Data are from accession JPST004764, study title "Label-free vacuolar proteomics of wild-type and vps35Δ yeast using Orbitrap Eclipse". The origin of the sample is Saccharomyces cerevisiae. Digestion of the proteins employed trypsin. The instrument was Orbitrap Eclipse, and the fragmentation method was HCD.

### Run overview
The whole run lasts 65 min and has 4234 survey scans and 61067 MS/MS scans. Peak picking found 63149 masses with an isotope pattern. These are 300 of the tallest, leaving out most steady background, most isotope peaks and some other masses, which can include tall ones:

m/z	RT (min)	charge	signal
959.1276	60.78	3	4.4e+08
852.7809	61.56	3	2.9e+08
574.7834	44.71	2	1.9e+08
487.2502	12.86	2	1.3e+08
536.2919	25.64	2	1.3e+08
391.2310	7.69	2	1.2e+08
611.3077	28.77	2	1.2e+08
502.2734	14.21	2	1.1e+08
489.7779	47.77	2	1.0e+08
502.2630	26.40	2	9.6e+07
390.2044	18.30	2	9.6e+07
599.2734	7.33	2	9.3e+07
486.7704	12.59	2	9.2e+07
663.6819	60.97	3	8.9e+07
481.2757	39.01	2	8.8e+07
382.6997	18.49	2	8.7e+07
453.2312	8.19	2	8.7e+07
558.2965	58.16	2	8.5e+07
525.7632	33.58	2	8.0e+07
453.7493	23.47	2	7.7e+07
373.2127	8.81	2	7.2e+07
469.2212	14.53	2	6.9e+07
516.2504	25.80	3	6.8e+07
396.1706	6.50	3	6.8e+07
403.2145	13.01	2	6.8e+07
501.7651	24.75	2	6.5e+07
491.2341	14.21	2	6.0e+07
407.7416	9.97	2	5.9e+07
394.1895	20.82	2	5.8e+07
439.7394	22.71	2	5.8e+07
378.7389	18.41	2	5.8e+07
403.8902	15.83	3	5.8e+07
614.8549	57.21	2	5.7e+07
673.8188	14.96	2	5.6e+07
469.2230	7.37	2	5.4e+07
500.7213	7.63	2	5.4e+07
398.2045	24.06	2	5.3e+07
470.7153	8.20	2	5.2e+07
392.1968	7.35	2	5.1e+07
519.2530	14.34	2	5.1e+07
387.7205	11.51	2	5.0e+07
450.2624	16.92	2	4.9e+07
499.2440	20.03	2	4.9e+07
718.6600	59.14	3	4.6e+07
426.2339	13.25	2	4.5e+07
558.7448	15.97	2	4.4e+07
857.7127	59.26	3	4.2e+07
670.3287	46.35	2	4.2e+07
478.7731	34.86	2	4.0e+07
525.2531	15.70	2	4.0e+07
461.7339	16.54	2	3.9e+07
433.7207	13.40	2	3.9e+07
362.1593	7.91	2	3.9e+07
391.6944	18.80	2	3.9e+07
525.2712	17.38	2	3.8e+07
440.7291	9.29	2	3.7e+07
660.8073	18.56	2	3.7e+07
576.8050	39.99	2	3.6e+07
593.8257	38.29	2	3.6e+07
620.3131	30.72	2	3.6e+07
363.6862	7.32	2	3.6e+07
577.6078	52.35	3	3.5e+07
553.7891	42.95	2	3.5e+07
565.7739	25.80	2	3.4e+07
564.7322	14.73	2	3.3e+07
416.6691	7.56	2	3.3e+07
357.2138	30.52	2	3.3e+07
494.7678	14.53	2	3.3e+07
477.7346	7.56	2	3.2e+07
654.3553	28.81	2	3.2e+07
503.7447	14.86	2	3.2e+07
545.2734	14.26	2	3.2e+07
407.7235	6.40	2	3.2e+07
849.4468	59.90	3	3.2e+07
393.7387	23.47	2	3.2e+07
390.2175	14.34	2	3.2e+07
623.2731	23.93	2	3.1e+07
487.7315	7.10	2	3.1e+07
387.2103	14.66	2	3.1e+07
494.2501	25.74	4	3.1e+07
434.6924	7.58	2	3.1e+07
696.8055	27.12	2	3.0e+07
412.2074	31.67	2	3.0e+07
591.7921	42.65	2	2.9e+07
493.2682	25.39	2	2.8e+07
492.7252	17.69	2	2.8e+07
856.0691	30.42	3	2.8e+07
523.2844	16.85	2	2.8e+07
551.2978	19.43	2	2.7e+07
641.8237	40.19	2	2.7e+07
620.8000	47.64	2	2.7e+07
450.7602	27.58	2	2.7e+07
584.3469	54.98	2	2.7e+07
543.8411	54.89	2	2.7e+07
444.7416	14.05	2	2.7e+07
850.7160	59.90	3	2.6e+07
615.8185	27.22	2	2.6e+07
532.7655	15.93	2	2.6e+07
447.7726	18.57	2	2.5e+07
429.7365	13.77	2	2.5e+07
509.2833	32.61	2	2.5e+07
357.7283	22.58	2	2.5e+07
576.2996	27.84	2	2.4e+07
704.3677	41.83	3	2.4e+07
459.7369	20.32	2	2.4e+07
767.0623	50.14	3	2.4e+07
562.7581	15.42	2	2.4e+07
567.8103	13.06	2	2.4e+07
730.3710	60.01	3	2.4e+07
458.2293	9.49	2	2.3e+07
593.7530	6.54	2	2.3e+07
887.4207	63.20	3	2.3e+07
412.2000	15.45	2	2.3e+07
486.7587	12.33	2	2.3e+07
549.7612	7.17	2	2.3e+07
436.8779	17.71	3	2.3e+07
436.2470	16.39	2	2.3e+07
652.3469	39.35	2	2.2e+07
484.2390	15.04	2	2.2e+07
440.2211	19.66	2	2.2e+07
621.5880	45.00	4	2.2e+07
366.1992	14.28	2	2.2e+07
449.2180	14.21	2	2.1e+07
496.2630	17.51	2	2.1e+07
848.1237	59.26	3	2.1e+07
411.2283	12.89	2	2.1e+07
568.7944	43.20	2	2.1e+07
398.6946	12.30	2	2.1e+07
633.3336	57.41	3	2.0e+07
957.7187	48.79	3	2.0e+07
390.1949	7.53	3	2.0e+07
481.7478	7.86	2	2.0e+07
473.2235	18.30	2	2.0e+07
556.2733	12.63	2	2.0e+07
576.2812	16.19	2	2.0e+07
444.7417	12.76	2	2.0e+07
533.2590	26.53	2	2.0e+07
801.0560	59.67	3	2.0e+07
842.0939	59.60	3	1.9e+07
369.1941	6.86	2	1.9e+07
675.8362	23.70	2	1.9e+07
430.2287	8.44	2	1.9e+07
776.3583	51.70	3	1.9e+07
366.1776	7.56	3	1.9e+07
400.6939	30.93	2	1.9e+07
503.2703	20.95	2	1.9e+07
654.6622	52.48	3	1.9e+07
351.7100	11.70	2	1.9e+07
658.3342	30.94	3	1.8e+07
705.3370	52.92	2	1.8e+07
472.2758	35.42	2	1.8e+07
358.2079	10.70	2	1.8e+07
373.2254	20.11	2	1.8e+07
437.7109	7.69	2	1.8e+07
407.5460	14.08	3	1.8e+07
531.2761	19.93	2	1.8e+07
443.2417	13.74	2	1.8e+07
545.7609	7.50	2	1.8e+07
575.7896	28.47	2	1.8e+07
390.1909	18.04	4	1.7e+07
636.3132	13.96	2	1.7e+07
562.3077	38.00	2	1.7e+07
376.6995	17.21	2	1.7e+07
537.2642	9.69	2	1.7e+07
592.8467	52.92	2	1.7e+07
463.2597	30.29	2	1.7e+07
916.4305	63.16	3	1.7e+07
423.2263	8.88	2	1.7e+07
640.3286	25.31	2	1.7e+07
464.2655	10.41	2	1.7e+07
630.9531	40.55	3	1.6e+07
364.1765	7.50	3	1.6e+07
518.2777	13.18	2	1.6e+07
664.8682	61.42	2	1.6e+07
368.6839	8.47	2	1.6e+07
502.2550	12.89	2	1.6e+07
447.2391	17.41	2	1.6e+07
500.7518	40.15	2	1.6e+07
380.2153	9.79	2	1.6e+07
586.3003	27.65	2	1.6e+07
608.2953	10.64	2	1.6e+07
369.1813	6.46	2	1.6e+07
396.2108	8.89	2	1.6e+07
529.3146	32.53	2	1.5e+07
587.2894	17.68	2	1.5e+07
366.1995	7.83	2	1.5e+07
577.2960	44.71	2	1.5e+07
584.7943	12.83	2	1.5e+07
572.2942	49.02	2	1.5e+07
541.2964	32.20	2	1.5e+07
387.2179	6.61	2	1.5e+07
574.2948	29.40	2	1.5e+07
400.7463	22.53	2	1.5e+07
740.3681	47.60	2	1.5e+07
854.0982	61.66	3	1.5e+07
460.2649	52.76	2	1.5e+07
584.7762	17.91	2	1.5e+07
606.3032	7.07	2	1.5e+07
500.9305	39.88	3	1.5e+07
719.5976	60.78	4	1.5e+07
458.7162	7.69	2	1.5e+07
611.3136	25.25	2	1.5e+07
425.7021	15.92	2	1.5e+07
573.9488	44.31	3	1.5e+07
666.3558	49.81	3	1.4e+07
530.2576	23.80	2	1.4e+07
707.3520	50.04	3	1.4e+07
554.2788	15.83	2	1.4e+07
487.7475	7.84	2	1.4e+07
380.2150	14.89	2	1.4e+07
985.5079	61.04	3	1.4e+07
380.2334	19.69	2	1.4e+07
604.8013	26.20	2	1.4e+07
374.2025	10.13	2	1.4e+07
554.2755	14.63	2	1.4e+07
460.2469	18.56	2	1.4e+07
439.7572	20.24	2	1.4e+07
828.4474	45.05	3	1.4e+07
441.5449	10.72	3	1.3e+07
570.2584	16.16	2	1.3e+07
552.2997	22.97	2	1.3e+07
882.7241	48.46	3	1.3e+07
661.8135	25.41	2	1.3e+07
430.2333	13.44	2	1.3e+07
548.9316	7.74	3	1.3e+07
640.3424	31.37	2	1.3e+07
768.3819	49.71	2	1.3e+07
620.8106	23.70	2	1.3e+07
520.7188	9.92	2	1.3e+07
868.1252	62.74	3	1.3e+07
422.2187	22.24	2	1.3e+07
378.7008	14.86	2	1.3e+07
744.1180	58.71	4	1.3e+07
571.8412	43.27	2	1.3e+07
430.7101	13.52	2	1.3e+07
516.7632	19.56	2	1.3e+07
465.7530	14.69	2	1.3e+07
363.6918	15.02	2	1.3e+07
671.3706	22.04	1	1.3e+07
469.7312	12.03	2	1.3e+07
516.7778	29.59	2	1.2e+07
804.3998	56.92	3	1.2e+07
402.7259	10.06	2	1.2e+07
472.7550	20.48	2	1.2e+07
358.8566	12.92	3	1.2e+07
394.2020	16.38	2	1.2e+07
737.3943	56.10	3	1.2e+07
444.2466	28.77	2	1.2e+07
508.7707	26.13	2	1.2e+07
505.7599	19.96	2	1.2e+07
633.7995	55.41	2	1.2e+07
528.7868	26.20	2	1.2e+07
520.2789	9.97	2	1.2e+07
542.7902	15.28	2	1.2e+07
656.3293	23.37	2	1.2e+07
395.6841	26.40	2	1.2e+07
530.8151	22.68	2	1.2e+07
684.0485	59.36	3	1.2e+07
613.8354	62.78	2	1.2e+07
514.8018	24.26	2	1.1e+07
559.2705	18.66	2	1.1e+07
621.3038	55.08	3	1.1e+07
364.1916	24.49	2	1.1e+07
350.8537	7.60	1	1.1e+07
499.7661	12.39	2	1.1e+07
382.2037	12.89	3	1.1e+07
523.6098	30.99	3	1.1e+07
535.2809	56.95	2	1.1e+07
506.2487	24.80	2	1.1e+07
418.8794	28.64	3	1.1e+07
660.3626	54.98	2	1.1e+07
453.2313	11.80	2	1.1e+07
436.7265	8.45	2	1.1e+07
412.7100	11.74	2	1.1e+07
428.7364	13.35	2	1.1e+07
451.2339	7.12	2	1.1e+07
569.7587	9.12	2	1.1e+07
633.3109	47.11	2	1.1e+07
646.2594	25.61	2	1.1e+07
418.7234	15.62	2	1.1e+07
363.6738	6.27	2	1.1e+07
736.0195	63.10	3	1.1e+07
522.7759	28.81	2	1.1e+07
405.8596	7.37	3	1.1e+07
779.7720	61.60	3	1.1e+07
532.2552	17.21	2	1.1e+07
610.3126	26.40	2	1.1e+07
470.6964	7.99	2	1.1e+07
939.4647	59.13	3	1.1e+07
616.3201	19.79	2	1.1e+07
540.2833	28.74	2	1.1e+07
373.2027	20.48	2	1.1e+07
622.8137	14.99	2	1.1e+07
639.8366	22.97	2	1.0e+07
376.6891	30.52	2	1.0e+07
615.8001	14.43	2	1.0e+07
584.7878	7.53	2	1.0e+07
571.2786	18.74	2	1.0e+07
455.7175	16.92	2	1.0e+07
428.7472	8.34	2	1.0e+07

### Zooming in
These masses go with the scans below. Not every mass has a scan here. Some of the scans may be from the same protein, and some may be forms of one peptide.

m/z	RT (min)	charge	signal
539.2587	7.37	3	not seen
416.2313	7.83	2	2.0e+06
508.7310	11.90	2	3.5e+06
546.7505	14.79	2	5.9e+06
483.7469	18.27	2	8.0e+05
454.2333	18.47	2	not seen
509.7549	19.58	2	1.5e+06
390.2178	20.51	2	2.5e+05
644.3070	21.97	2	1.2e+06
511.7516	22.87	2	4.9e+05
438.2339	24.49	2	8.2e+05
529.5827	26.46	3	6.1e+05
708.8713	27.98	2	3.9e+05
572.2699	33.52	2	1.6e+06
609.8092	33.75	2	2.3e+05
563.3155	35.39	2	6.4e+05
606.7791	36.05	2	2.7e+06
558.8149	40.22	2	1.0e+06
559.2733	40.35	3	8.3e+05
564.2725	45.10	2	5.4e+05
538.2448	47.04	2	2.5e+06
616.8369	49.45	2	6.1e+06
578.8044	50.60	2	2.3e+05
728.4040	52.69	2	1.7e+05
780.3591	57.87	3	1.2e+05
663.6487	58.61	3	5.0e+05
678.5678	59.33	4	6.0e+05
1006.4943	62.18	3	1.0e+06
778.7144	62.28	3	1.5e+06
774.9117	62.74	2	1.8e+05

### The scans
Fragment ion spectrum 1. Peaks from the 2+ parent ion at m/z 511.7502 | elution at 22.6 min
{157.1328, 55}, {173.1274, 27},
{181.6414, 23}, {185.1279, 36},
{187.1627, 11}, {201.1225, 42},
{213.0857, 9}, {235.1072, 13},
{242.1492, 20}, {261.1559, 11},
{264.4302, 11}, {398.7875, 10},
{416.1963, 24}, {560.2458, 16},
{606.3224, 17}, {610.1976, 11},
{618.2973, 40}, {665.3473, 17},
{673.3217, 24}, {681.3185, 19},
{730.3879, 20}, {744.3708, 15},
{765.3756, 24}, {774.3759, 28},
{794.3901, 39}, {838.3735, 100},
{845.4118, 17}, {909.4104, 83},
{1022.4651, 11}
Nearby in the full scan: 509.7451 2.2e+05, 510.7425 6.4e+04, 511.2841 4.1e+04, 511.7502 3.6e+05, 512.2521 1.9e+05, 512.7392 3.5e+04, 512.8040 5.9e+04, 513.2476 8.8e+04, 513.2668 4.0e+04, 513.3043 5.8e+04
Peak labels: y3 416.1963, y7 838.3735, y8 909.4104, b2 185.1279, b3 242.1492, b7 744.3708, y7-CH4SO 774.3759, y8-CH4SO 845.4118, a2 157.1328
Shortlist:
1. IAGYTTHLM(+15.99) - confident
From: Small ribosomal subunit protein eS17B (RPS17B, P14127) (or a close relative)

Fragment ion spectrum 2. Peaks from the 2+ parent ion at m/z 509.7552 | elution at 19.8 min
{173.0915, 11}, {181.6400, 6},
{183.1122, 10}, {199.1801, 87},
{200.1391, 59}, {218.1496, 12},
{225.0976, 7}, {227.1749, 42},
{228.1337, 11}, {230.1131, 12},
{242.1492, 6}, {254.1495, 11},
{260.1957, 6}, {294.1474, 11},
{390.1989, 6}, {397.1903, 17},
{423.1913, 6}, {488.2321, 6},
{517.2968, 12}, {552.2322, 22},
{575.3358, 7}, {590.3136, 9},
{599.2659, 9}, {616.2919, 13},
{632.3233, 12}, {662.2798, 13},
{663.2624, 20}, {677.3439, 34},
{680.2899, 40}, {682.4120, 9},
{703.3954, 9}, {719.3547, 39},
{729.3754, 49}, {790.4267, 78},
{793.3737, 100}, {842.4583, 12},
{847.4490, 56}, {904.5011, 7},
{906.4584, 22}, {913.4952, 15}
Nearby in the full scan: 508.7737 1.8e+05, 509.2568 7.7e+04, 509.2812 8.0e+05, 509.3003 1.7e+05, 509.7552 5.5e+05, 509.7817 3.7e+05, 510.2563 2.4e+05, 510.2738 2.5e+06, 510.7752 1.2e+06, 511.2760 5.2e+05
Peak labels: y2 218.1496, y5 517.2968, y6 632.3233, y7 719.3547, y2-H2O 200.1391
Shortlist:
1. EGISDADIAK - fairly confident
From: Phosphoglycerate mutase 1 (GPM1, P00950)

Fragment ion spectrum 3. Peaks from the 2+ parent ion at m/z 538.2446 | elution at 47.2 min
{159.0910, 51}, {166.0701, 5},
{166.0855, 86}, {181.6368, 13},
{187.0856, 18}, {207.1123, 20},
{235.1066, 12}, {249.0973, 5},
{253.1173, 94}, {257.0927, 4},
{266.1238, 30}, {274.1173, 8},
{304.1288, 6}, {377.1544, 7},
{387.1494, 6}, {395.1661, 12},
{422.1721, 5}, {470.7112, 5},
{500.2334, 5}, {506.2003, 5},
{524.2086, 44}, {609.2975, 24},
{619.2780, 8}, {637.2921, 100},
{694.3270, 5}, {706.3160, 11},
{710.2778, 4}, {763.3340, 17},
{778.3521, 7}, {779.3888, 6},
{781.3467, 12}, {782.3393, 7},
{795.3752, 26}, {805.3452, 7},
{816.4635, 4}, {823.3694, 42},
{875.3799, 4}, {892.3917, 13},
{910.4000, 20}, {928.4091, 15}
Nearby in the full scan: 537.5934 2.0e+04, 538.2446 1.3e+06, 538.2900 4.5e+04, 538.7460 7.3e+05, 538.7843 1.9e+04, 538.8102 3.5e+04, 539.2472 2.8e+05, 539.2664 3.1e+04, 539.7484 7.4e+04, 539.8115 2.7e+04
Peak labels: y1 166.0855, y2 253.1173, b2 266.1238, b3 395.1661, b4 524.2086, b5 637.2921, b6 823.3694, b7 910.4000, y2-H2O 235.1066, b2-NH3 249.0973, b3-H2O 377.1544, b4-H2O 506.2003, b5-H2O 619.2780, b7-H2O 892.3917, a5 609.2975, a6 795.3752, WS internal 274.1173, QEE internal 387.1494, QEEL internal 500.2334, immonium W 159.0910
Shortlist:
1. HQEELWSF - confident
From: Hexokinase-1 (HXK1, P04806)

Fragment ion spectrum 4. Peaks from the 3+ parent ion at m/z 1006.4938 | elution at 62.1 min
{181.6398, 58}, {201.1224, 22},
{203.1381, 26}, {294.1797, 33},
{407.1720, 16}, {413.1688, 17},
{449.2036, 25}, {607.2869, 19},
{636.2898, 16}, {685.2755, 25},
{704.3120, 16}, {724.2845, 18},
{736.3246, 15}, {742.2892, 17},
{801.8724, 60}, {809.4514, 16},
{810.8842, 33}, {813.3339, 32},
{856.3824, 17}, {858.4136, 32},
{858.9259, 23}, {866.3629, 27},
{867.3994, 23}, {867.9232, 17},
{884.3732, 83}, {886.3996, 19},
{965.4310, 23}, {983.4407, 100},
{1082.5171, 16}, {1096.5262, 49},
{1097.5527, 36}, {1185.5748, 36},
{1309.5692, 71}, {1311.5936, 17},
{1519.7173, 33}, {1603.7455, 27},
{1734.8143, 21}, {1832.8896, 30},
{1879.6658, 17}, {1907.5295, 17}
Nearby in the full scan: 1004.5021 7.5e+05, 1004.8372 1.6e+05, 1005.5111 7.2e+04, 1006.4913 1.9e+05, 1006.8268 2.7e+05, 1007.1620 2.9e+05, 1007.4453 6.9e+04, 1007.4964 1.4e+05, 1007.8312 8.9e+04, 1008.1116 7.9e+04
Peak labels: y2 203.1381, y14 1185.5748, b4 449.2036, b6 736.3246, b12 1309.5692, b14 1519.7173, b15++ 810.8842, b17 1832.8896, b15-NH3 1603.7455, b15-H2O++ 801.8724, b16-H2O++ 858.4136, b16-NH3++ 858.9259, a2 201.1224, YGW internal 407.1720, PAED internal 413.1688
Shortlist:
1. DIYGWTGDASKDPITIVPAEDGSGAGAAVIA - tentative
From: Hexokinase-1 (HXK1, P04806), if the peptide is right

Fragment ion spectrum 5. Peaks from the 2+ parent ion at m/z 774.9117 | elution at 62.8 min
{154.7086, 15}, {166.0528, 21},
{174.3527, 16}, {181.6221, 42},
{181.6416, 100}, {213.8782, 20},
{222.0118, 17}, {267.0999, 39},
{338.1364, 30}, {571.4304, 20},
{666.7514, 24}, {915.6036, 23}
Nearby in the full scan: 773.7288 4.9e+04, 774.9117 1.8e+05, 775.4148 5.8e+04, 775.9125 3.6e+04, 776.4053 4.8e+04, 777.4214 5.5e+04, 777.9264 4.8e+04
Peak labels: y1 166.0528, y2 267.0999, y3 338.1364
Shortlist:
1. ILTAVGDIDSIIATM(+15.99) - tentative
From: Vacuolar protein sorting-associated protein 17 (VPS17, P32913), if the peptide is right

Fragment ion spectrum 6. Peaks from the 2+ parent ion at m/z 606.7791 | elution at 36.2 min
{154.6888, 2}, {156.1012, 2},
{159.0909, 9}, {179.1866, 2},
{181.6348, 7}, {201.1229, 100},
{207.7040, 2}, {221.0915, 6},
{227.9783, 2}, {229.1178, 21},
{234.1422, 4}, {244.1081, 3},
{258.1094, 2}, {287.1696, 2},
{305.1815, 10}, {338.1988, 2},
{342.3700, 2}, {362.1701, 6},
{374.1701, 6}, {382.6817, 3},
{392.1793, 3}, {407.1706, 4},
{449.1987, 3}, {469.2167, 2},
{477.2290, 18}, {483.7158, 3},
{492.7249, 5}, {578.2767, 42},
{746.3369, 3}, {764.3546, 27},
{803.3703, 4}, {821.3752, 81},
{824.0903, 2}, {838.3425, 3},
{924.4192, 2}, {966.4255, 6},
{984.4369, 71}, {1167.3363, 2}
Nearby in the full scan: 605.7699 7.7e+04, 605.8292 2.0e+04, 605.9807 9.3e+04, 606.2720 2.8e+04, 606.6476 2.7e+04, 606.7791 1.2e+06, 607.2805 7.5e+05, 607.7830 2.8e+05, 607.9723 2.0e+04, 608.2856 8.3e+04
Peak labels: y2 234.1422, y3 305.1815, y5 477.2290, y6 578.2767, y7 764.3546, y7++ 382.6817, y8 821.3752, y9 984.4369, y9++ 492.7249, b2 229.1178, b3 392.1793, b4 449.1987, y3-H2O 287.1696, y7-H2O 746.3369, y8-H2O 803.3703, y9-H2O 966.4255, y9-H2O++ 483.7158, b3-H2O 374.1701, a2 201.1229, YG internal 221.0915, GW internal 244.1081, YGW internal 407.1706, immonium W 159.0909
Shortlist:
1. DIYGWTGDASK - confident
From: Hexokinase-1 (HXK1, P04806)

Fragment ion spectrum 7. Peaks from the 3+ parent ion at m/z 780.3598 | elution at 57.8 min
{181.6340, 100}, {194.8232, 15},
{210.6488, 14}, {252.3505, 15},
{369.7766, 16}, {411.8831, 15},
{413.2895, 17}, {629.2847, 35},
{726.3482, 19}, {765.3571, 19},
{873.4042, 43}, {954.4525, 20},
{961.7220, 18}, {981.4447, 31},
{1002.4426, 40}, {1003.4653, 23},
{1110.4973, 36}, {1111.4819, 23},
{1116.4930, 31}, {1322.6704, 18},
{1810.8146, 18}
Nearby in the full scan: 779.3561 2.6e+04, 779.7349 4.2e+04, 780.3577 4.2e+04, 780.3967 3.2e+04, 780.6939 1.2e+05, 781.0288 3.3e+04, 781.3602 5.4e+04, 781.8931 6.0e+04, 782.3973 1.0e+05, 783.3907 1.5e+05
Peak labels: y8 981.4447, y9 1110.4973, b5 629.2847, b6 726.3482, b7 873.4042, b8 1002.4426, b9 1116.4930
Shortlist:
1. RIEDDPFENLEDTDDIFQK - fairly confident
From: Hexokinase-1 (HXK1, P04806)

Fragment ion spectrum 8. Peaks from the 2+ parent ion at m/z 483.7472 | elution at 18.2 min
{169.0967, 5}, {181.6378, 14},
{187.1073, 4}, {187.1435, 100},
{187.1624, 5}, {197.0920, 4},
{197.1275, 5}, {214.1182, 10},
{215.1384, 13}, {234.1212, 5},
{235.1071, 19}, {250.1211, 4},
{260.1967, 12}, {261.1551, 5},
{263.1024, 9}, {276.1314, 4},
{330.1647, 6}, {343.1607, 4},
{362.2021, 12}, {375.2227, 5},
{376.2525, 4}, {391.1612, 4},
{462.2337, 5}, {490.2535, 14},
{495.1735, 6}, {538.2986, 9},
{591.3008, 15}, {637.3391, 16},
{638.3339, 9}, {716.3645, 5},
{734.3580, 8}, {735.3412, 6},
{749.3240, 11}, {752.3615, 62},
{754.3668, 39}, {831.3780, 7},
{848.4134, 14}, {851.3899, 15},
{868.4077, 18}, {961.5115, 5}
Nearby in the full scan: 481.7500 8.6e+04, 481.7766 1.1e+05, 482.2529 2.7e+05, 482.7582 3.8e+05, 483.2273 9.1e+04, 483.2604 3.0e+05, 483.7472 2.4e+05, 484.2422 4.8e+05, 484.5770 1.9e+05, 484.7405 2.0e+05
Peak labels: y2 261.1551, y3 362.2021, y6 752.3615, b2 215.1384, b3 330.1647, y7-NH3 848.4134, b2-H2O 197.1275, a2 187.1435, DF-CO internal 235.1071, DF internal 263.1024, FQ internal 276.1314, DFQ internal 391.1612
Shortlist:
1. TLDFQTNK - confident
From: Small ribosomal subunit protein eS17B (RPS17B, P14127) (or a close relative)

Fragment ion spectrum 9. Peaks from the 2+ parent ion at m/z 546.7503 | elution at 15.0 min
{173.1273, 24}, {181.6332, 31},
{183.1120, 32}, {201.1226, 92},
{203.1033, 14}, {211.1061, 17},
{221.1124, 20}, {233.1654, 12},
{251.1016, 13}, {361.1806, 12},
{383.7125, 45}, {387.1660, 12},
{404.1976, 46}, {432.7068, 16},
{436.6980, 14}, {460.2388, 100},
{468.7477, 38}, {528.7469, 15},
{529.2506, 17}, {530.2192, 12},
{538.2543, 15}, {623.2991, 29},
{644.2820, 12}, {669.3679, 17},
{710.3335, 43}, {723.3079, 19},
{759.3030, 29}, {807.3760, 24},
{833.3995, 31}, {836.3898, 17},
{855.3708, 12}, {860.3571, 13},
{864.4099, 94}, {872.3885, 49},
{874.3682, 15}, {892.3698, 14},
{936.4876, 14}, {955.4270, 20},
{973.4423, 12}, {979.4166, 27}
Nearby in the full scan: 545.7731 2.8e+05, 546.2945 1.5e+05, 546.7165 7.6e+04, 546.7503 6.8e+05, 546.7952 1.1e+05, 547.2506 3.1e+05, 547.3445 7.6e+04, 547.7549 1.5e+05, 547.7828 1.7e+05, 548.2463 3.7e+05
Peak labels: y2 221.1124, y8 892.3698, y9 979.4166, b2 201.1226, b8 872.3885, b8++ 436.6980, b9 973.4423, y2-H2O 203.1033, y8-H2O 874.3682, b2-H2O 183.1120, b8-NH3 855.3708, b9-H2O 955.4270, a2 173.1273
Shortlist:
1. LSGNHTFDTT - leaning
From: Hexokinase-1 (HXK1, P04806), if the peptide is right

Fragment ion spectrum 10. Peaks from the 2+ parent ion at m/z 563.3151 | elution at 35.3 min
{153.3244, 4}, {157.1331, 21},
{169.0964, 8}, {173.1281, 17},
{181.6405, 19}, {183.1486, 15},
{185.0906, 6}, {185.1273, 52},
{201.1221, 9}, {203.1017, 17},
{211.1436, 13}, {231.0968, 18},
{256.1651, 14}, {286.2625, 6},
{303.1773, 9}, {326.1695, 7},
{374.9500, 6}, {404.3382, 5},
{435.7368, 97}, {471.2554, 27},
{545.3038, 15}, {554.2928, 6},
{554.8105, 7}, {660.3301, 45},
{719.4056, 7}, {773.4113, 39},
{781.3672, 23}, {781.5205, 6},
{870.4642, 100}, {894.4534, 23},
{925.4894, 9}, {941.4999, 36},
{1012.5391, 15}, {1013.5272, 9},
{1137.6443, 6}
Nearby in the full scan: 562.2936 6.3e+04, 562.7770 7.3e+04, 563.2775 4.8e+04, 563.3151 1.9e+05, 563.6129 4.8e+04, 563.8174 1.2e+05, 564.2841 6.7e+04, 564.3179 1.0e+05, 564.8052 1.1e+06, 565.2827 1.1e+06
Peak labels: y2 303.1773, y4 545.3038, y5 660.3301, y6 773.4113, y7 870.4642, y7++ 435.7368, y8 941.4999, y8++ 471.2554, y9 1012.5391, b2 185.1273, b3 256.1651, a2 157.1331, AP internal 169.0964, PL-CO internal 183.1486, PL internal 211.1436, PLD internal 326.1695
Shortlist:
1. LAAPLDLEQR - confident
From: 3-ketodihydrosphingosine reductase TSC10 (TSC10, P38342)

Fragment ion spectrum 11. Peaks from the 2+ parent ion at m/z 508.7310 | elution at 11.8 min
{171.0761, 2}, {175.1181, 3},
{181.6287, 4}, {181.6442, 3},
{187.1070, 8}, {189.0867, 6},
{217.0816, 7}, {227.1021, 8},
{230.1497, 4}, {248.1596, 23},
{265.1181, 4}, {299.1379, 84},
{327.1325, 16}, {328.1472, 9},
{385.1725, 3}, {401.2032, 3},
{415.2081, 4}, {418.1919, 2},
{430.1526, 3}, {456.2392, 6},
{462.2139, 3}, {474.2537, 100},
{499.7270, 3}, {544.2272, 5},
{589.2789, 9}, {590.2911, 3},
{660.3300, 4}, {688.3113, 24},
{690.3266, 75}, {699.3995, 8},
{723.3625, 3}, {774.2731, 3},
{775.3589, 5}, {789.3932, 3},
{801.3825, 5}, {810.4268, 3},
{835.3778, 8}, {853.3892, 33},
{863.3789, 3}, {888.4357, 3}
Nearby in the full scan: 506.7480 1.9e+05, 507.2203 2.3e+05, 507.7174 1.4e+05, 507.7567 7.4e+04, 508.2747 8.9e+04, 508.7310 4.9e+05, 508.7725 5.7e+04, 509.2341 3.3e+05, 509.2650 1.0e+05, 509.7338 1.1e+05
Peak labels: y2 248.1596, y4 474.2537, y5 589.2789, y6 690.3266, y7 853.3892, b2 327.1325, y2-H2O 230.1497, y4-H2O 456.2392, y7-H2O 835.3778, y7-H2O++ 418.1919, a2 299.1379, parent-H2O++ 499.7270, TD-CO internal 189.0867, TD internal 217.0816, PE internal 227.1021, YT internal 265.1181, PET internal 328.1472
Shortlist:
1. YYTDPETK - confident
From: Hexokinase-1 (HXK1, P04806) (or a close relative)

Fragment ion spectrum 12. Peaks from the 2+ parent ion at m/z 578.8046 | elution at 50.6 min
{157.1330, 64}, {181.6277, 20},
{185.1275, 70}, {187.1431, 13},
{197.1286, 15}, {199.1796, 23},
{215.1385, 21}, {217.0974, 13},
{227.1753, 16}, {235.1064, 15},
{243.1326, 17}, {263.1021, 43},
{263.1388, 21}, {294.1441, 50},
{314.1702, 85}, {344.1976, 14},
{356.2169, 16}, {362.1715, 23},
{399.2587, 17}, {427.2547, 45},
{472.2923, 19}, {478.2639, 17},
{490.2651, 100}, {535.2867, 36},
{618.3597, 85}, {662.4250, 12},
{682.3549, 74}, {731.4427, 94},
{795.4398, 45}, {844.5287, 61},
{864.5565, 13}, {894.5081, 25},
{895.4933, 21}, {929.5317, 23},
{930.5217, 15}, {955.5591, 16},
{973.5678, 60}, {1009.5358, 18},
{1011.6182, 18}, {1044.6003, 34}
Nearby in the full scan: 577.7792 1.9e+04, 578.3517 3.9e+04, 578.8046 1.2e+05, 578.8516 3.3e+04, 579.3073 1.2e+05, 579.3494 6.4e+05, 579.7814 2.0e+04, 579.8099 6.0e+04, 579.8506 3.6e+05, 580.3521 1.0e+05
Peak labels: y4 478.2639, y5 535.2867, y6 682.3549, y7 795.4398, y8 894.5081, y9 1009.5358, b2 263.1021, b3 362.1715, a2 235.1064
Shortlist:
1. FDVIFGPAYK - confident
From: Orotate phosphoribosyltransferase 1 (URA5, P13298) (or a close relative)

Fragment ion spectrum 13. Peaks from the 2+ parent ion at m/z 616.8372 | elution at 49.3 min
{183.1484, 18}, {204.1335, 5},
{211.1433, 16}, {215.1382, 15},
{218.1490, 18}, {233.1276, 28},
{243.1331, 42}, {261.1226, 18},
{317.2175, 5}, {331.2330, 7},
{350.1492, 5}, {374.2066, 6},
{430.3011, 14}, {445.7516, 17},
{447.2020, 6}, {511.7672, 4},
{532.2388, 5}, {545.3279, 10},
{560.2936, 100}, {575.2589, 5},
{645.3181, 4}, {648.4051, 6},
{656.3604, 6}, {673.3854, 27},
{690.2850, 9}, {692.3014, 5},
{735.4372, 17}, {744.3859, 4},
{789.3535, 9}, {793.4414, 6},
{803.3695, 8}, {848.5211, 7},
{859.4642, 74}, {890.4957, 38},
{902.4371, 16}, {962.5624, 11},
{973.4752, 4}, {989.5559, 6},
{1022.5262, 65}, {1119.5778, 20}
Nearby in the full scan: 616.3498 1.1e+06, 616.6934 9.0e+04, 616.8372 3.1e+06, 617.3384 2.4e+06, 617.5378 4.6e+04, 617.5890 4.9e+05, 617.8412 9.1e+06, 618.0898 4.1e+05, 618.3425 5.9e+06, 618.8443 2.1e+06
Peak labels: y2 218.1490, y3 331.2330, y4 430.3011, y5 545.3279, y6 673.3854, y7 859.4642, y8 1022.5262, y8++ 511.7672, y9 1119.5778, b2 211.1433, b3 374.2066, b6 803.3695, b7 902.4371, y6-NH3 656.3604, a2 183.1484, PY-CO internal 233.1276, PY internal 261.1226, YW internal 350.1492, PYW internal 447.2020, PYWQ internal 575.2589, PYWQD internal 690.2850, PYWQDV internal 789.3535
Shortlist:
1. LPYWQDVIAK - confident
From: Phosphoglycerate mutase 1 (GPM1, P00950)

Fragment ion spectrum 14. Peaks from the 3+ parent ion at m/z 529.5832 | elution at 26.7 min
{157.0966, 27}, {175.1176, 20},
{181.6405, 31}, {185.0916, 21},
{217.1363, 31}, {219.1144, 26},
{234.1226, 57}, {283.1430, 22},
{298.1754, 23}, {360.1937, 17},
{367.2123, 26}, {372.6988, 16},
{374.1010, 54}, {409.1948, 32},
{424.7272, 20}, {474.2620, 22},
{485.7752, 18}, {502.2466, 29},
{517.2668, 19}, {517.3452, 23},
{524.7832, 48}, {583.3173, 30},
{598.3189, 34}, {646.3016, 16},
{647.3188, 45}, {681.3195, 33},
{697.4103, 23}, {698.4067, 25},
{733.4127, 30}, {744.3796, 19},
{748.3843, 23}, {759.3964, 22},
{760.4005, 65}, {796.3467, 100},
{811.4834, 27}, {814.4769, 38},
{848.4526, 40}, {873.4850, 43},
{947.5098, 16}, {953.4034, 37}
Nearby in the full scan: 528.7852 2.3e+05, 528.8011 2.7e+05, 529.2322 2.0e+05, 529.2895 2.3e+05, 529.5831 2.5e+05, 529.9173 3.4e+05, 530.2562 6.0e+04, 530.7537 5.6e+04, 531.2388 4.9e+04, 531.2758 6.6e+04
Peak labels: y4 517.3452, y6 733.4127, y6++ 367.2123, y7 848.4526, y7++ 424.7272, y8 947.5098, y8++ 474.2620, y9++ 524.7832, y10++ 598.3189, b3-H2O 374.1010
Shortlist:
1. EDM(+15.99)FTVDSETLRK - confident
From: Hexokinase-1 (HXK1, P04806)

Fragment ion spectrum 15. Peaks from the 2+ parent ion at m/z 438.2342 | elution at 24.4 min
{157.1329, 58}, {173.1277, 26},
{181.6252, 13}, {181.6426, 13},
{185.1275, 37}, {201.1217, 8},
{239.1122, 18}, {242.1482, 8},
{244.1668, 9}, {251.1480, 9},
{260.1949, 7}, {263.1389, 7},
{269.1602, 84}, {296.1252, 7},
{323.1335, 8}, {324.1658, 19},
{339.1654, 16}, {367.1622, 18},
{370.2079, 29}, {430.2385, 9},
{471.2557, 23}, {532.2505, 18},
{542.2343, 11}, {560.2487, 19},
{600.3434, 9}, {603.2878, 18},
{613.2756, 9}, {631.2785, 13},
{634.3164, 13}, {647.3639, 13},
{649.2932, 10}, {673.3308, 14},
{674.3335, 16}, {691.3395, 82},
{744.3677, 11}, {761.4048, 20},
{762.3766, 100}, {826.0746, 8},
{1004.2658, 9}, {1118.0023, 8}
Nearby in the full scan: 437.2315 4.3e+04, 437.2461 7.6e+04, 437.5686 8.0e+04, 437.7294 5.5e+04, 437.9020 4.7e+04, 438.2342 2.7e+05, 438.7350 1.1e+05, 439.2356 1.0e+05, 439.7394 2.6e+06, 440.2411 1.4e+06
Against scan 1, the neutral mass is about 147.03 Da lighter. The peaks in common include that scan's b2, b3 and b7. Shifted by that mass: scan 1's y3 to 269.1602 (y2 here), y7 to 691.3395 (y6 here), y8 to 762.3766 (y7 here).
Peak labels: y2 269.1602, y3 370.2079, y4 471.2557, y5 634.3164, y6 691.3395, y7 762.3766, b2 185.1275, b3 242.1482, b7 744.3677, y2-H2O 251.1480, y6-H2O 673.3308, a2 157.1329, TH internal 239.1122
Shortlist:
1. IAGYTTHL - confident
From: Small ribosomal subunit protein eS17B (RPS17B, P14127) (or a close relative)

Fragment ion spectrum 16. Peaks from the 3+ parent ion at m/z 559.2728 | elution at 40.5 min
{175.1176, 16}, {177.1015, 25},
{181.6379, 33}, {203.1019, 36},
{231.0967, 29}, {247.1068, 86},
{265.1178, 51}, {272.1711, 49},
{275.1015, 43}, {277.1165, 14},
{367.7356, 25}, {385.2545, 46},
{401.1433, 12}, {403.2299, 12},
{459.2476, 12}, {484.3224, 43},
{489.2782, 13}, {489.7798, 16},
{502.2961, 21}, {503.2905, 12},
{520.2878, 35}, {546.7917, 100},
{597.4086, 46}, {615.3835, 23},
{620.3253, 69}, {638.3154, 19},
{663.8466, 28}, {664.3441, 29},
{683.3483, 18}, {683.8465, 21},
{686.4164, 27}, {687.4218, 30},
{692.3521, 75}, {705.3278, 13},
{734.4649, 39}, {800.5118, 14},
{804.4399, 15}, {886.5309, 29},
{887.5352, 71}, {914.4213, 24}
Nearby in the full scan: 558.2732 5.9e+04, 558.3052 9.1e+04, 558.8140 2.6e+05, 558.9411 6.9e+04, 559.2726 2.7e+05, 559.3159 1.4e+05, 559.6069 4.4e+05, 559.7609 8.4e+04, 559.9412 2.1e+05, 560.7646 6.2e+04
Peak labels: y1 175.1176, y2 272.1711, y3 385.2545, y4 484.3224, y5 597.4086, y6 734.4649, y6++ 367.7356, y8++ 489.2782, y9++ 546.7917, y10++ 620.3253, y11++ 663.8466, y12++ 692.3521, y12-H2O++ 683.3483, b2-H2O 275.1015, a2 265.1178, y11++ isotope 664.3441, y12-H2O++ isotope 683.8465
Shortlist:
1. EYGSFDNEHLVLPR - confident
From: Hexokinase-1 (HXK1, P04806)

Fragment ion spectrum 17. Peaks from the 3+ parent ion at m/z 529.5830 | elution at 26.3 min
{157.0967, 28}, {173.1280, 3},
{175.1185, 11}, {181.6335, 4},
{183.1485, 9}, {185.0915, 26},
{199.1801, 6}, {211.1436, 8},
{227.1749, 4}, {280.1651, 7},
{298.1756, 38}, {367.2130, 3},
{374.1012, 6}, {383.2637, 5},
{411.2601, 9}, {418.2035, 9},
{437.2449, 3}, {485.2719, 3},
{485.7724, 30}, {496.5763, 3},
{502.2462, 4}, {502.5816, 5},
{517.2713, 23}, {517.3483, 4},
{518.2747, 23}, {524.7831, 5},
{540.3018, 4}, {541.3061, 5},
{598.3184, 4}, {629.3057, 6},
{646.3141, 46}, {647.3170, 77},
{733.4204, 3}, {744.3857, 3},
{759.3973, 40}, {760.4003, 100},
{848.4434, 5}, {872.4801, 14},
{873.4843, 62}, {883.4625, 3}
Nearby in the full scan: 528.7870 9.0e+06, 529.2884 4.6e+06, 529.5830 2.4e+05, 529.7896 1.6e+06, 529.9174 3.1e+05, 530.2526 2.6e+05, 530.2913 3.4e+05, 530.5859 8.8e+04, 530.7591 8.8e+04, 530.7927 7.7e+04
The same precursor as scan 14 and at about the same time. Shared peaks include that scan's y4, y6, y6++, y7, y9++ and y10++.
Peak labels: y4 517.3483, y6 733.4204, y6++ 367.2130, y7 848.4434, y9++ 524.7831, y10++ 598.3184, b3-H2O 374.1012
Shortlist:
1. EDM(+15.99)FTVDSETLRK - leaning
From: Hexokinase-1 (HXK1, P04806), if the peptide is right

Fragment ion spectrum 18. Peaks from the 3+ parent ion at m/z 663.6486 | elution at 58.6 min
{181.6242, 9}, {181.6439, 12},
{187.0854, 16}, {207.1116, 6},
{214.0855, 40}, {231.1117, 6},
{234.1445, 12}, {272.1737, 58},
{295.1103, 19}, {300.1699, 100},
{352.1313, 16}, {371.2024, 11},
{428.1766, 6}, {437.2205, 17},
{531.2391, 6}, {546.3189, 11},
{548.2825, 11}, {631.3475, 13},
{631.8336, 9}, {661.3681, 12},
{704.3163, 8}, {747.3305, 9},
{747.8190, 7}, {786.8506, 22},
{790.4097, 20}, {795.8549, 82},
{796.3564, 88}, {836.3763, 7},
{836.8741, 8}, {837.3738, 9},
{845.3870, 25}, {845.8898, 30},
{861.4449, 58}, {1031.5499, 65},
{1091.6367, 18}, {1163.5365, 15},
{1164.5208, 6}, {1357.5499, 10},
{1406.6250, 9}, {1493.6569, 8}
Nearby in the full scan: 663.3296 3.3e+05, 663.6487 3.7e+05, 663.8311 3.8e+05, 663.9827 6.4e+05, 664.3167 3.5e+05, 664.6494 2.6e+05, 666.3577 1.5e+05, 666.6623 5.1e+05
Peak labels: no ion series assigned
Shortlist: no peptide assigned

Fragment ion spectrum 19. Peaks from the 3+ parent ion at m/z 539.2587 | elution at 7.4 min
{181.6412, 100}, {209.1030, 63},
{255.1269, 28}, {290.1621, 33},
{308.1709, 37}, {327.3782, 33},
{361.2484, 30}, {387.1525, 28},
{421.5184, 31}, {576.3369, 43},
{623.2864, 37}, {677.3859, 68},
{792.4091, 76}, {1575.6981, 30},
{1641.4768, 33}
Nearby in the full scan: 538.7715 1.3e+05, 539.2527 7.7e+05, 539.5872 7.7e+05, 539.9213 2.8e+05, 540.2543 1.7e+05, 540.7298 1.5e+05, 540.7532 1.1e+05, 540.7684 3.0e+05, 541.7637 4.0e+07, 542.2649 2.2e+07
Peak labels: y3 361.2484, y5 576.3369, y6 677.3859, y7 792.4091, b2 209.1030, b3 308.1709, b5++ 255.1269, b6 623.2864, b3-H2O 290.1621
Shortlist:
1. HAVSNNNSDTSQTLK - confident
From: Vacuolar protein sorting-associated protein 17 (VPS17, P32913)

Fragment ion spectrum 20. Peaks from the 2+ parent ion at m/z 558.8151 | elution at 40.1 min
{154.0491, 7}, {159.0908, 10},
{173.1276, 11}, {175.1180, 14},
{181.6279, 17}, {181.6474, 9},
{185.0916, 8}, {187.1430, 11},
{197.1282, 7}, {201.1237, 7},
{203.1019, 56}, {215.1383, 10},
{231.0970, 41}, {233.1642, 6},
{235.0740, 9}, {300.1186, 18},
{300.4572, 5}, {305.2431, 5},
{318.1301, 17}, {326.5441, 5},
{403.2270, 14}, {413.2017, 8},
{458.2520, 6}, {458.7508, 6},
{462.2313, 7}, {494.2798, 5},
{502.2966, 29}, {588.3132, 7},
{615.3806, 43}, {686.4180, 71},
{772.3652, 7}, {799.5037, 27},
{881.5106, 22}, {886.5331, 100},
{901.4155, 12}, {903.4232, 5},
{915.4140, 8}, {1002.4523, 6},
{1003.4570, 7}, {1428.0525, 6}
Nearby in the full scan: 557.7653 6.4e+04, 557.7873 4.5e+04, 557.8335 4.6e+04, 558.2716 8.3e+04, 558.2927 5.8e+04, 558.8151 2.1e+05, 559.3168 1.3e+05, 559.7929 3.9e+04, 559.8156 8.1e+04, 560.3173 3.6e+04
Peak labels: y1 175.1180, y3 403.2270, y4 502.2966, y5 615.3806, y6 686.4180, y7 799.5037, y8 886.5331, b2 231.0970, b3 318.1301, b3-H2O 300.1186, b4-H2O 413.2017, a2 203.1019, SL-CO internal 173.1276, SL internal 201.1237
Shortlist:
1. TESLALVIDR - confident
From: Phosphoglycerate mutase 1 (GPM1, P00950)

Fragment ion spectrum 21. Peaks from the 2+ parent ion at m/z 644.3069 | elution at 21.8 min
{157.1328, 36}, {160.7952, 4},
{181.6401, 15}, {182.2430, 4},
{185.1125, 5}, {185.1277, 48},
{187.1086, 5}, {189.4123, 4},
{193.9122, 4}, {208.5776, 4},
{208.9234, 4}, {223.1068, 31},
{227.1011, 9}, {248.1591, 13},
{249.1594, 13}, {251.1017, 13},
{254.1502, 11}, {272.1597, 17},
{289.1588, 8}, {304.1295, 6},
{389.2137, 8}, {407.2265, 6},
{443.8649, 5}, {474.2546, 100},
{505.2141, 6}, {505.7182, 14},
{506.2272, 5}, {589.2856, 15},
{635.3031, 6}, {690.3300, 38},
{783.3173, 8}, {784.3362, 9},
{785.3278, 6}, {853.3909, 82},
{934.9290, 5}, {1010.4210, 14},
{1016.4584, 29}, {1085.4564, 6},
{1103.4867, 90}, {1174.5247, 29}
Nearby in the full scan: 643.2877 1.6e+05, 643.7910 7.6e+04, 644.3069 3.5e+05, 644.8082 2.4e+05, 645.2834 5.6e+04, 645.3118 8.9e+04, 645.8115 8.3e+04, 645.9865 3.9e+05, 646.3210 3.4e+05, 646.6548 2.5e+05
Compared with scan 11, the neutral mass is about 271.15 Da heavier. Recurring here: that scan's y2, y4, y5, y6 and y7.
Peak labels: y2 248.1591, y4 474.2546, y5 589.2856, y6 690.3300, y7 853.3909, y8 1016.4584, y9 1103.4867, y10 1174.5247, b2 185.1277, b3 272.1597, b3-H2O 254.1502, a2 157.1328, parent-H2O++ 635.3031, SY-CO internal 223.1068, PE internal 227.1011, SY internal 251.1017
Shortlist:
1. IASYYTDPETK - confident
From: Hexokinase-1 (HXK1, P04806)

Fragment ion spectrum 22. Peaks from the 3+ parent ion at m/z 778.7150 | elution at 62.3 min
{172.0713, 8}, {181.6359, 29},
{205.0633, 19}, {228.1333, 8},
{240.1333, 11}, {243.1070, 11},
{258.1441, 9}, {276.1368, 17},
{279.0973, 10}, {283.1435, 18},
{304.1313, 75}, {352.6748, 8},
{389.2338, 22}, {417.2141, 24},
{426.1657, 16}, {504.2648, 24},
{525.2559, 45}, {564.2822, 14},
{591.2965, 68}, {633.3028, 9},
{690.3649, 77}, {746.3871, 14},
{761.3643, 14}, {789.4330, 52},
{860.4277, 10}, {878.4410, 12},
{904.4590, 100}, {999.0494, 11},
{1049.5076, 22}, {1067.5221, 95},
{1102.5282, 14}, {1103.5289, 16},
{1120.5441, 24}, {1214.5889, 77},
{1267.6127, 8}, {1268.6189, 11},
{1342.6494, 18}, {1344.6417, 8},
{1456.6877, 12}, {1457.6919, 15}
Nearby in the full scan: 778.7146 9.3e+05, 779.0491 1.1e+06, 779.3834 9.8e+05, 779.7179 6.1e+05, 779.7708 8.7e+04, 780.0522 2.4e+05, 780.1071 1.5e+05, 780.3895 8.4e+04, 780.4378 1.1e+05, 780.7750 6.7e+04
Peak labels: y3 389.2338, y4 504.2648, y5 591.2965, y6 690.3649, y7 789.4330, y8 904.4590, y9 1067.5221, y10 1214.5889, y12 1342.6494, y13 1456.6877, b2 205.0633, b3 304.1313, b4 417.2141, b5 564.2822, b9 878.4410, b11 1049.5076, b12 1120.5441, b13 1267.6127, y2-H2O 258.1441, y9-H2O++ 525.2559, b3-CH4SO 240.1333, b8-H2O 761.3643, b9-H2O 860.4277, b12-H2O 1102.5282, a3 276.1368, NG internal 172.0713, NGA internal 243.1070, YD internal 279.0973, FYD internal 426.1657, b12-H2O isotope 1103.5289, b13 isotope 1268.6189, y13 isotope 1457.6919
Shortlist:
1. M(+15.99)GVIFGTGVNGAFYDVVSDIEK - confident
From: Hexokinase-1 (HXK1, P04806)

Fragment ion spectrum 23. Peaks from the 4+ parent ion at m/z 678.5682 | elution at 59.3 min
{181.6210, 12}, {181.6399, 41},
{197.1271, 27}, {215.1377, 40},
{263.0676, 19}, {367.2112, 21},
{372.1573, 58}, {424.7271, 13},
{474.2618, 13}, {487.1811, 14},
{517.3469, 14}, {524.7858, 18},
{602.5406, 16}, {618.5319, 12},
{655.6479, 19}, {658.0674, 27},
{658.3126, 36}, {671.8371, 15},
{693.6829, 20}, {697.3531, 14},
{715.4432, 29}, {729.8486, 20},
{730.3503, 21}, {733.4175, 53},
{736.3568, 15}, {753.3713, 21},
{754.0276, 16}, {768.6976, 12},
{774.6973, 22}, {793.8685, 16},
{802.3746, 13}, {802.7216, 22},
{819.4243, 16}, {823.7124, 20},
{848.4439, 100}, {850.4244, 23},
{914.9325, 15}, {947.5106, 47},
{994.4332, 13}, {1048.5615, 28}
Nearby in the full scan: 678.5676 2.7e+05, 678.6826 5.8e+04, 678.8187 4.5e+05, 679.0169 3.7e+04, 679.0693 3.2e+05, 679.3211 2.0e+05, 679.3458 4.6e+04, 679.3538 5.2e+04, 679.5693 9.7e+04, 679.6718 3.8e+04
Compared with scan 14, the neutral mass is about 1124.52 Da heavier. Shared peaks include scan 14's y4, y6, y6++, y7, y7++, y8, y8++ and y9++.
Peak labels: y4 517.3469, y6 733.4175, y6++ 367.2112, y7 848.4439, y7++ 424.7271, y8 947.5106, y8++ 474.2618, y9 1048.5615, y9++ 524.7858, y11++ 671.8371, y13++ 793.8685, y14++ 850.4244, y16+++ 655.6479, y18+++ 736.3568, y19+++ 774.6973, y20+++ 823.7124, b3-H2O 372.1573, b4-H2O 487.1811, b8-H2O 994.4332, a2 215.1377, M(+15.99)D internal 263.0676
Shortlist:
1. ELM(+15.99)DEIHQLEDM(+15.99)FTVDSETLRK - confident
From: Hexokinase-1 (HXK1, P04806)

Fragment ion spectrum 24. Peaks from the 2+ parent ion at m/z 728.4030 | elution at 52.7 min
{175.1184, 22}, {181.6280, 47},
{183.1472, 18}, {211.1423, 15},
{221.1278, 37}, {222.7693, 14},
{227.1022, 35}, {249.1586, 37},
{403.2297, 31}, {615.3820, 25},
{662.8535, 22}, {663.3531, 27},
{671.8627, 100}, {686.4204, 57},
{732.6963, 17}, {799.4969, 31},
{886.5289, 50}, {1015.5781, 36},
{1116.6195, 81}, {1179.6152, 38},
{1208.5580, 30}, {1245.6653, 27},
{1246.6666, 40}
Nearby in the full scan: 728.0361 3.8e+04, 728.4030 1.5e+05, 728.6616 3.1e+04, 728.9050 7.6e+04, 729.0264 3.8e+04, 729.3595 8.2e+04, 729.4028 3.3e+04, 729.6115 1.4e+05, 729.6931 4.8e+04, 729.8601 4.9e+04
Compared with scan 20, the neutral mass is about 339.18 Da heavier. Recurring here: that scan's y1, y3, y5, y6, y7 and y8.
Peak labels: y1 175.1184, y3 403.2297, y5 615.3820, y6 686.4204, y7 799.4969, y8 886.5289, y9 1015.5781, y10 1116.6195, y11 1245.6653, y12++ 671.8627, b2 211.1423, y12-H2O++ 662.8535, y12-NH3++ 663.3531, a2 183.1472, PE internal 227.1022, y11 isotope 1246.6666
Shortlist:
1. LPETESLALVIDR - confident
From: Phosphoglycerate mutase 1 (GPM1, P00950)

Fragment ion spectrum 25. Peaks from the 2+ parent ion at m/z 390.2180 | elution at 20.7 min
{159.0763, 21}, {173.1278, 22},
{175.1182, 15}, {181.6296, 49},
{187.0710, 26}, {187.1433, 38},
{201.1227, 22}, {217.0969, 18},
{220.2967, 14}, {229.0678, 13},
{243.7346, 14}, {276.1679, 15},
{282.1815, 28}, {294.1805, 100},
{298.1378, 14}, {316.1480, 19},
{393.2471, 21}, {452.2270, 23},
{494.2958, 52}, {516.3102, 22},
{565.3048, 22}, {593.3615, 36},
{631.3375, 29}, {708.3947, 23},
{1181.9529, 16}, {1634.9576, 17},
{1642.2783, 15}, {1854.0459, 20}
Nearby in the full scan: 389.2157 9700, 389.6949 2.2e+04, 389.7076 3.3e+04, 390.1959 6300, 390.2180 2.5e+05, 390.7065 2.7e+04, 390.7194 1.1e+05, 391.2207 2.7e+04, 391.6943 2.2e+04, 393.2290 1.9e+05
Peak labels: y2 294.1805, y3 393.2471, y4 494.2958, y5 593.3615, y6 708.3947, b2 187.0710, y2-H2O 276.1679, a2 159.0763, DVT-H2O internal 298.1378, DVT internal 316.1480
Shortlist:
1. ADVTVFK - confident
From: Elongation factor 1-beta (EFB1, P32471)

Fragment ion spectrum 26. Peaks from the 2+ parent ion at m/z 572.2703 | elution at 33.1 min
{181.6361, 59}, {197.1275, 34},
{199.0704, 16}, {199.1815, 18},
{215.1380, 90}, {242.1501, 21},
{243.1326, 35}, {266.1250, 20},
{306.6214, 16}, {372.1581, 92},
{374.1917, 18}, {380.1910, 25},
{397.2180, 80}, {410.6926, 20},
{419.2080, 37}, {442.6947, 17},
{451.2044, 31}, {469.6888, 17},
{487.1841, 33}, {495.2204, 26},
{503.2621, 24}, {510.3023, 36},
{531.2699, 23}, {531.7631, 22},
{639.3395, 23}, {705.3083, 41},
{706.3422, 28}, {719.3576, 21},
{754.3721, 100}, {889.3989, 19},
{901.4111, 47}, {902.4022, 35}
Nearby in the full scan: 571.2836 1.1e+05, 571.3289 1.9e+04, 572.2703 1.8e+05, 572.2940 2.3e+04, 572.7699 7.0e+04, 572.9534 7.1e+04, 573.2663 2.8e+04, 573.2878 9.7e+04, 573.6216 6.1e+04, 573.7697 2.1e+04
Peak labels: y3 397.2180, y4 510.3023, y5 639.3395, y6 754.3721, y7 901.4111, y7++ 451.2044, b2 243.1326, b7++ 442.6947, y2-H2O 242.1501, y3-NH3 380.1910, y7-CH4SO++ 419.2080, b3-H2O 372.1581, b4-H2O 487.1841, a2 215.1380, HQ internal 266.1250, DEIH internal 495.2204
Shortlist:
1. ELM(+15.99)DEIHQL - confident
From: Hexokinase-1 (HXK1, P04806)

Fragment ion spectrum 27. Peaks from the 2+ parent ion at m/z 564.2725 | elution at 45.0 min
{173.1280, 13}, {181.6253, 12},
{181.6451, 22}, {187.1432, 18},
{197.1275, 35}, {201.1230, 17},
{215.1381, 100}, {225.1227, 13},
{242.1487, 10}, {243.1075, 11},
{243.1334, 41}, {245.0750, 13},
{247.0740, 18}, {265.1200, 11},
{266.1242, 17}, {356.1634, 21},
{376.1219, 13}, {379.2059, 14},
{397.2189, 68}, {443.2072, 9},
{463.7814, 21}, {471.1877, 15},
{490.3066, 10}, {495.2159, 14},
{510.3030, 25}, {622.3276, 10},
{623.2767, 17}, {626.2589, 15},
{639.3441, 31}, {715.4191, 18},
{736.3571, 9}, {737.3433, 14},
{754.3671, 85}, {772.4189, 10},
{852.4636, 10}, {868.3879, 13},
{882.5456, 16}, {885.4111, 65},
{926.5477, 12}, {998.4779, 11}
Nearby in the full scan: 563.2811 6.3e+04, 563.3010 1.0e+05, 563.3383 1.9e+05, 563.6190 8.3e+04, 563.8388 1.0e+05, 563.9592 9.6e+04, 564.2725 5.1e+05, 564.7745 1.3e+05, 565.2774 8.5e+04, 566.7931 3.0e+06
Compared with scan 26, the neutral mass is about 16.00 Da lighter. Recurring here: scan 26's b2, y3, y4, y5 and y6. Shifted by that mass, divided by the ion's charge: that scan's y7 to 885.4111, y7++ to 443.2072.
Peak labels: y3 397.2189, y4 510.3030, y5 639.3441, y6 754.3671, y7 885.4111, y7++ 443.2072, b2 243.1334, b7 868.3879, y2-H2O 242.1487, y3-H2O 379.2059, y6-H2O 736.3571, y6-NH3 737.3433, b2-H2O 225.1227, b3-H2O 356.1634, b4-H2O 471.1877, a2 215.1381, DE internal 245.0750, MD internal 247.0740, HQ internal 266.1242, DEIH internal 495.2159
Shortlist:
1. ELMDEIHQL - confident
From: Hexokinase-1 (HXK1, P04806)

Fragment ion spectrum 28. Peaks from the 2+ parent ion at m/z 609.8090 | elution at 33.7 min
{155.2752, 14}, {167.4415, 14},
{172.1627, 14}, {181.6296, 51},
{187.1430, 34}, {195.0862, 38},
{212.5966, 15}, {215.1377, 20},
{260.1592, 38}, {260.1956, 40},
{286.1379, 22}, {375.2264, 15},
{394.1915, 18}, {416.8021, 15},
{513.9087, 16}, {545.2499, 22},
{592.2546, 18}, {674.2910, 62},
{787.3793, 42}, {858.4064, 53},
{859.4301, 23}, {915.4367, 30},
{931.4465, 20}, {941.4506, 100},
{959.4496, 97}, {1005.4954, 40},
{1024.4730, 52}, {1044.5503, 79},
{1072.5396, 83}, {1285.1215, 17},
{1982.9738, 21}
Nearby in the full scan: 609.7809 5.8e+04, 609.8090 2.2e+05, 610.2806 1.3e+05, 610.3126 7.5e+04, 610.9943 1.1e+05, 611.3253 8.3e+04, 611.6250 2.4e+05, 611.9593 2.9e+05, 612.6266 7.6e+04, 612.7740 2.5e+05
Peak labels: y2 260.1592, b4 545.2499, b5 674.2910, b6 787.3793, b6++ 394.1915, b7 858.4064, b8 959.4496, b9 1072.5396, b8-H2O 941.4506, a9 1044.5503, TI-CO internal 187.1430, TI internal 215.1377
Shortlist:
1. RLC(+57.02)DEIATIQ - confident
From: Small ribosomal subunit protein eS17B (RPS17B, P14127) (or a close relative)

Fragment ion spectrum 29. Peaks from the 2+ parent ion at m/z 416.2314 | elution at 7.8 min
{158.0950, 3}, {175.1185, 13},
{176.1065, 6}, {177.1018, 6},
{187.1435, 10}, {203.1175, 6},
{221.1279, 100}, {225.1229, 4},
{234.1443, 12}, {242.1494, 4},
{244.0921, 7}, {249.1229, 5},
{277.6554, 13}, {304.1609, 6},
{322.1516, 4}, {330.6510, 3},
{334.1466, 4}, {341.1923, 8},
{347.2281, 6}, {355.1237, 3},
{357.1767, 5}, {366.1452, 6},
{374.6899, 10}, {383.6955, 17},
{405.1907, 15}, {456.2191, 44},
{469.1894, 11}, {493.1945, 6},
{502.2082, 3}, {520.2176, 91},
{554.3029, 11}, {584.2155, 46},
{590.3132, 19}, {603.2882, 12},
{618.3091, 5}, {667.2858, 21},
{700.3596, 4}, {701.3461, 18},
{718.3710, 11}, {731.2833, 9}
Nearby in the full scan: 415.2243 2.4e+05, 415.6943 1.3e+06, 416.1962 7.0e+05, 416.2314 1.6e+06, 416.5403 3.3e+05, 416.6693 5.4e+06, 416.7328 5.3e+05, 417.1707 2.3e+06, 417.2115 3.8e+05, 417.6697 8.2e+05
Peak labels: y2 234.1443, y3 347.2281, y5 590.3132, y6 718.3710, b2 242.1494, y6-H2O 700.3596, y6-NH3 701.3461, b2-NH3 225.1229
Shortlist:
1. LQNEISK - leaning
From: Hexokinase-1 (HXK1, P04806) (or a close relative), if the peptide is right

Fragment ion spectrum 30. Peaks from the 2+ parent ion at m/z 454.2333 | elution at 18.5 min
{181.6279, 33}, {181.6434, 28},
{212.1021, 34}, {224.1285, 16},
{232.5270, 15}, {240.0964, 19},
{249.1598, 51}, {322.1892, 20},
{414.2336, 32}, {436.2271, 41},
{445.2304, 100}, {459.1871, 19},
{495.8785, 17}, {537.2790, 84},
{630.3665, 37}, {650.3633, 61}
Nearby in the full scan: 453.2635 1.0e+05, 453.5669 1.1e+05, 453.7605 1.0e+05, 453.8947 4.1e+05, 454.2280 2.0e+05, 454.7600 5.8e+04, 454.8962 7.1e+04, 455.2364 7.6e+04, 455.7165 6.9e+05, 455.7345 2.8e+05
Peak labels: y2 322.1892, y3 436.2271, y4 537.2790, y5 650.3633, b2-H2O 240.0964, parent-H2O++ 445.2304
Shortlist:
1. QELTNFR - confident
From: 3-ketodihydrosphingosine reductase TSC10 (TSC10, P38342)

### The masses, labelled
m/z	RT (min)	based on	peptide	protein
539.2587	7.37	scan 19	HAVSNNNSDTSQTLK	VPS17
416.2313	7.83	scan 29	LQNEISK (uncertain)	HXK1 (or a close relative), if the peptide is right
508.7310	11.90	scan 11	YYTDPETK	HXK1 (or a close relative)
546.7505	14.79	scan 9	LSGNHTFDTT (uncertain)	HXK1, if the peptide is right
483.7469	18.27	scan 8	TLDFQTNK	RPS17B (or a close relative)
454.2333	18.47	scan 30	QELTNFR	TSC10
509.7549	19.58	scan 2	EGISDADIAK	GPM1
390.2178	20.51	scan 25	ADVTVFK	EFB1
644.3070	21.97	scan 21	IASYYTDPETK	HXK1
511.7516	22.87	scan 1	IAGYTTHLM(+15.99)	RPS17B (or a close relative)
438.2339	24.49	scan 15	IAGYTTHL	RPS17B (or a close relative)
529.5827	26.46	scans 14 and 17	EDM(+15.99)FTVDSETLRK	HXK1
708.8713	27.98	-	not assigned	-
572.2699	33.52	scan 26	ELM(+15.99)DEIHQL	HXK1
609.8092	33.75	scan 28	RLC(+57.02)DEIATIQ	RPS17B (or a close relative)
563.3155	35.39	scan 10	LAAPLDLEQR	TSC10
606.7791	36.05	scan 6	DIYGWTGDASK	HXK1
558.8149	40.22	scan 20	TESLALVIDR	GPM1
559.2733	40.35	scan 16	EYGSFDNEHLVLPR	HXK1
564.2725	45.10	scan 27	ELMDEIHQL	HXK1
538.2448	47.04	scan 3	HQEELWSF	HXK1
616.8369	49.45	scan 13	LPYWQDVIAK	GPM1
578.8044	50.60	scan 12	FDVIFGPAYK	URA5 (or a close relative)
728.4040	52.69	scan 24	LPETESLALVIDR	GPM1
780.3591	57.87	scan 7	RIEDDPFENLEDTDDIFQK	HXK1
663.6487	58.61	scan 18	not assigned	-
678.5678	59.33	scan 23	ELM(+15.99)DEIHQLEDM(+15.99)FTVDSETLRK	HXK1
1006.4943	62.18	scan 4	DIYGWTGDASKDPITIVPAEDGSGAGAAVIA (uncertain)	HXK1, if the peptide is right
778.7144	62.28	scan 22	M(+15.99)GVIFGTGVNGAFYDVVSDIEK	HXK1
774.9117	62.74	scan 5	ILTAVGDIDSIIATM(+15.99) (uncertain)	VPS17, if the peptide is right

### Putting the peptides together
- Scans 1, 8, 15 and 28: 4 peptides of Small ribosomal subunit protein eS17B (RPS17B, P14127). These scans cover residues 25-42 and 50-58 of its 136 residues. Each could also come from a close relative.
- Scans 2, 13, 20 and 24: 4 peptides of Phosphoglycerate mutase 1 (GPM1, P00950). These scans cover residues 146-158, 160-169 and 194-203 of its 247 residues.
- Scans 3, 6, 7, 11, 14, 16, 21, 22, 23, 26 and 27: 10 peptides of Hexokinase-1 (HXK1, P04806). These scans cover residues 22-43, 123-130, 217-249, 269-282, 349-367 and 437-447 of its 485 residues. 1 of the peptides could also come from a close relative. Scans 4, 9, 17 and 29 may belong here too.
- Scans 10 and 30: 2 peptides of 3-ketodihydrosphingosine reductase TSC10 (TSC10, P38342). These scans cover residues 73-82 and 196-202 of its 320 residues.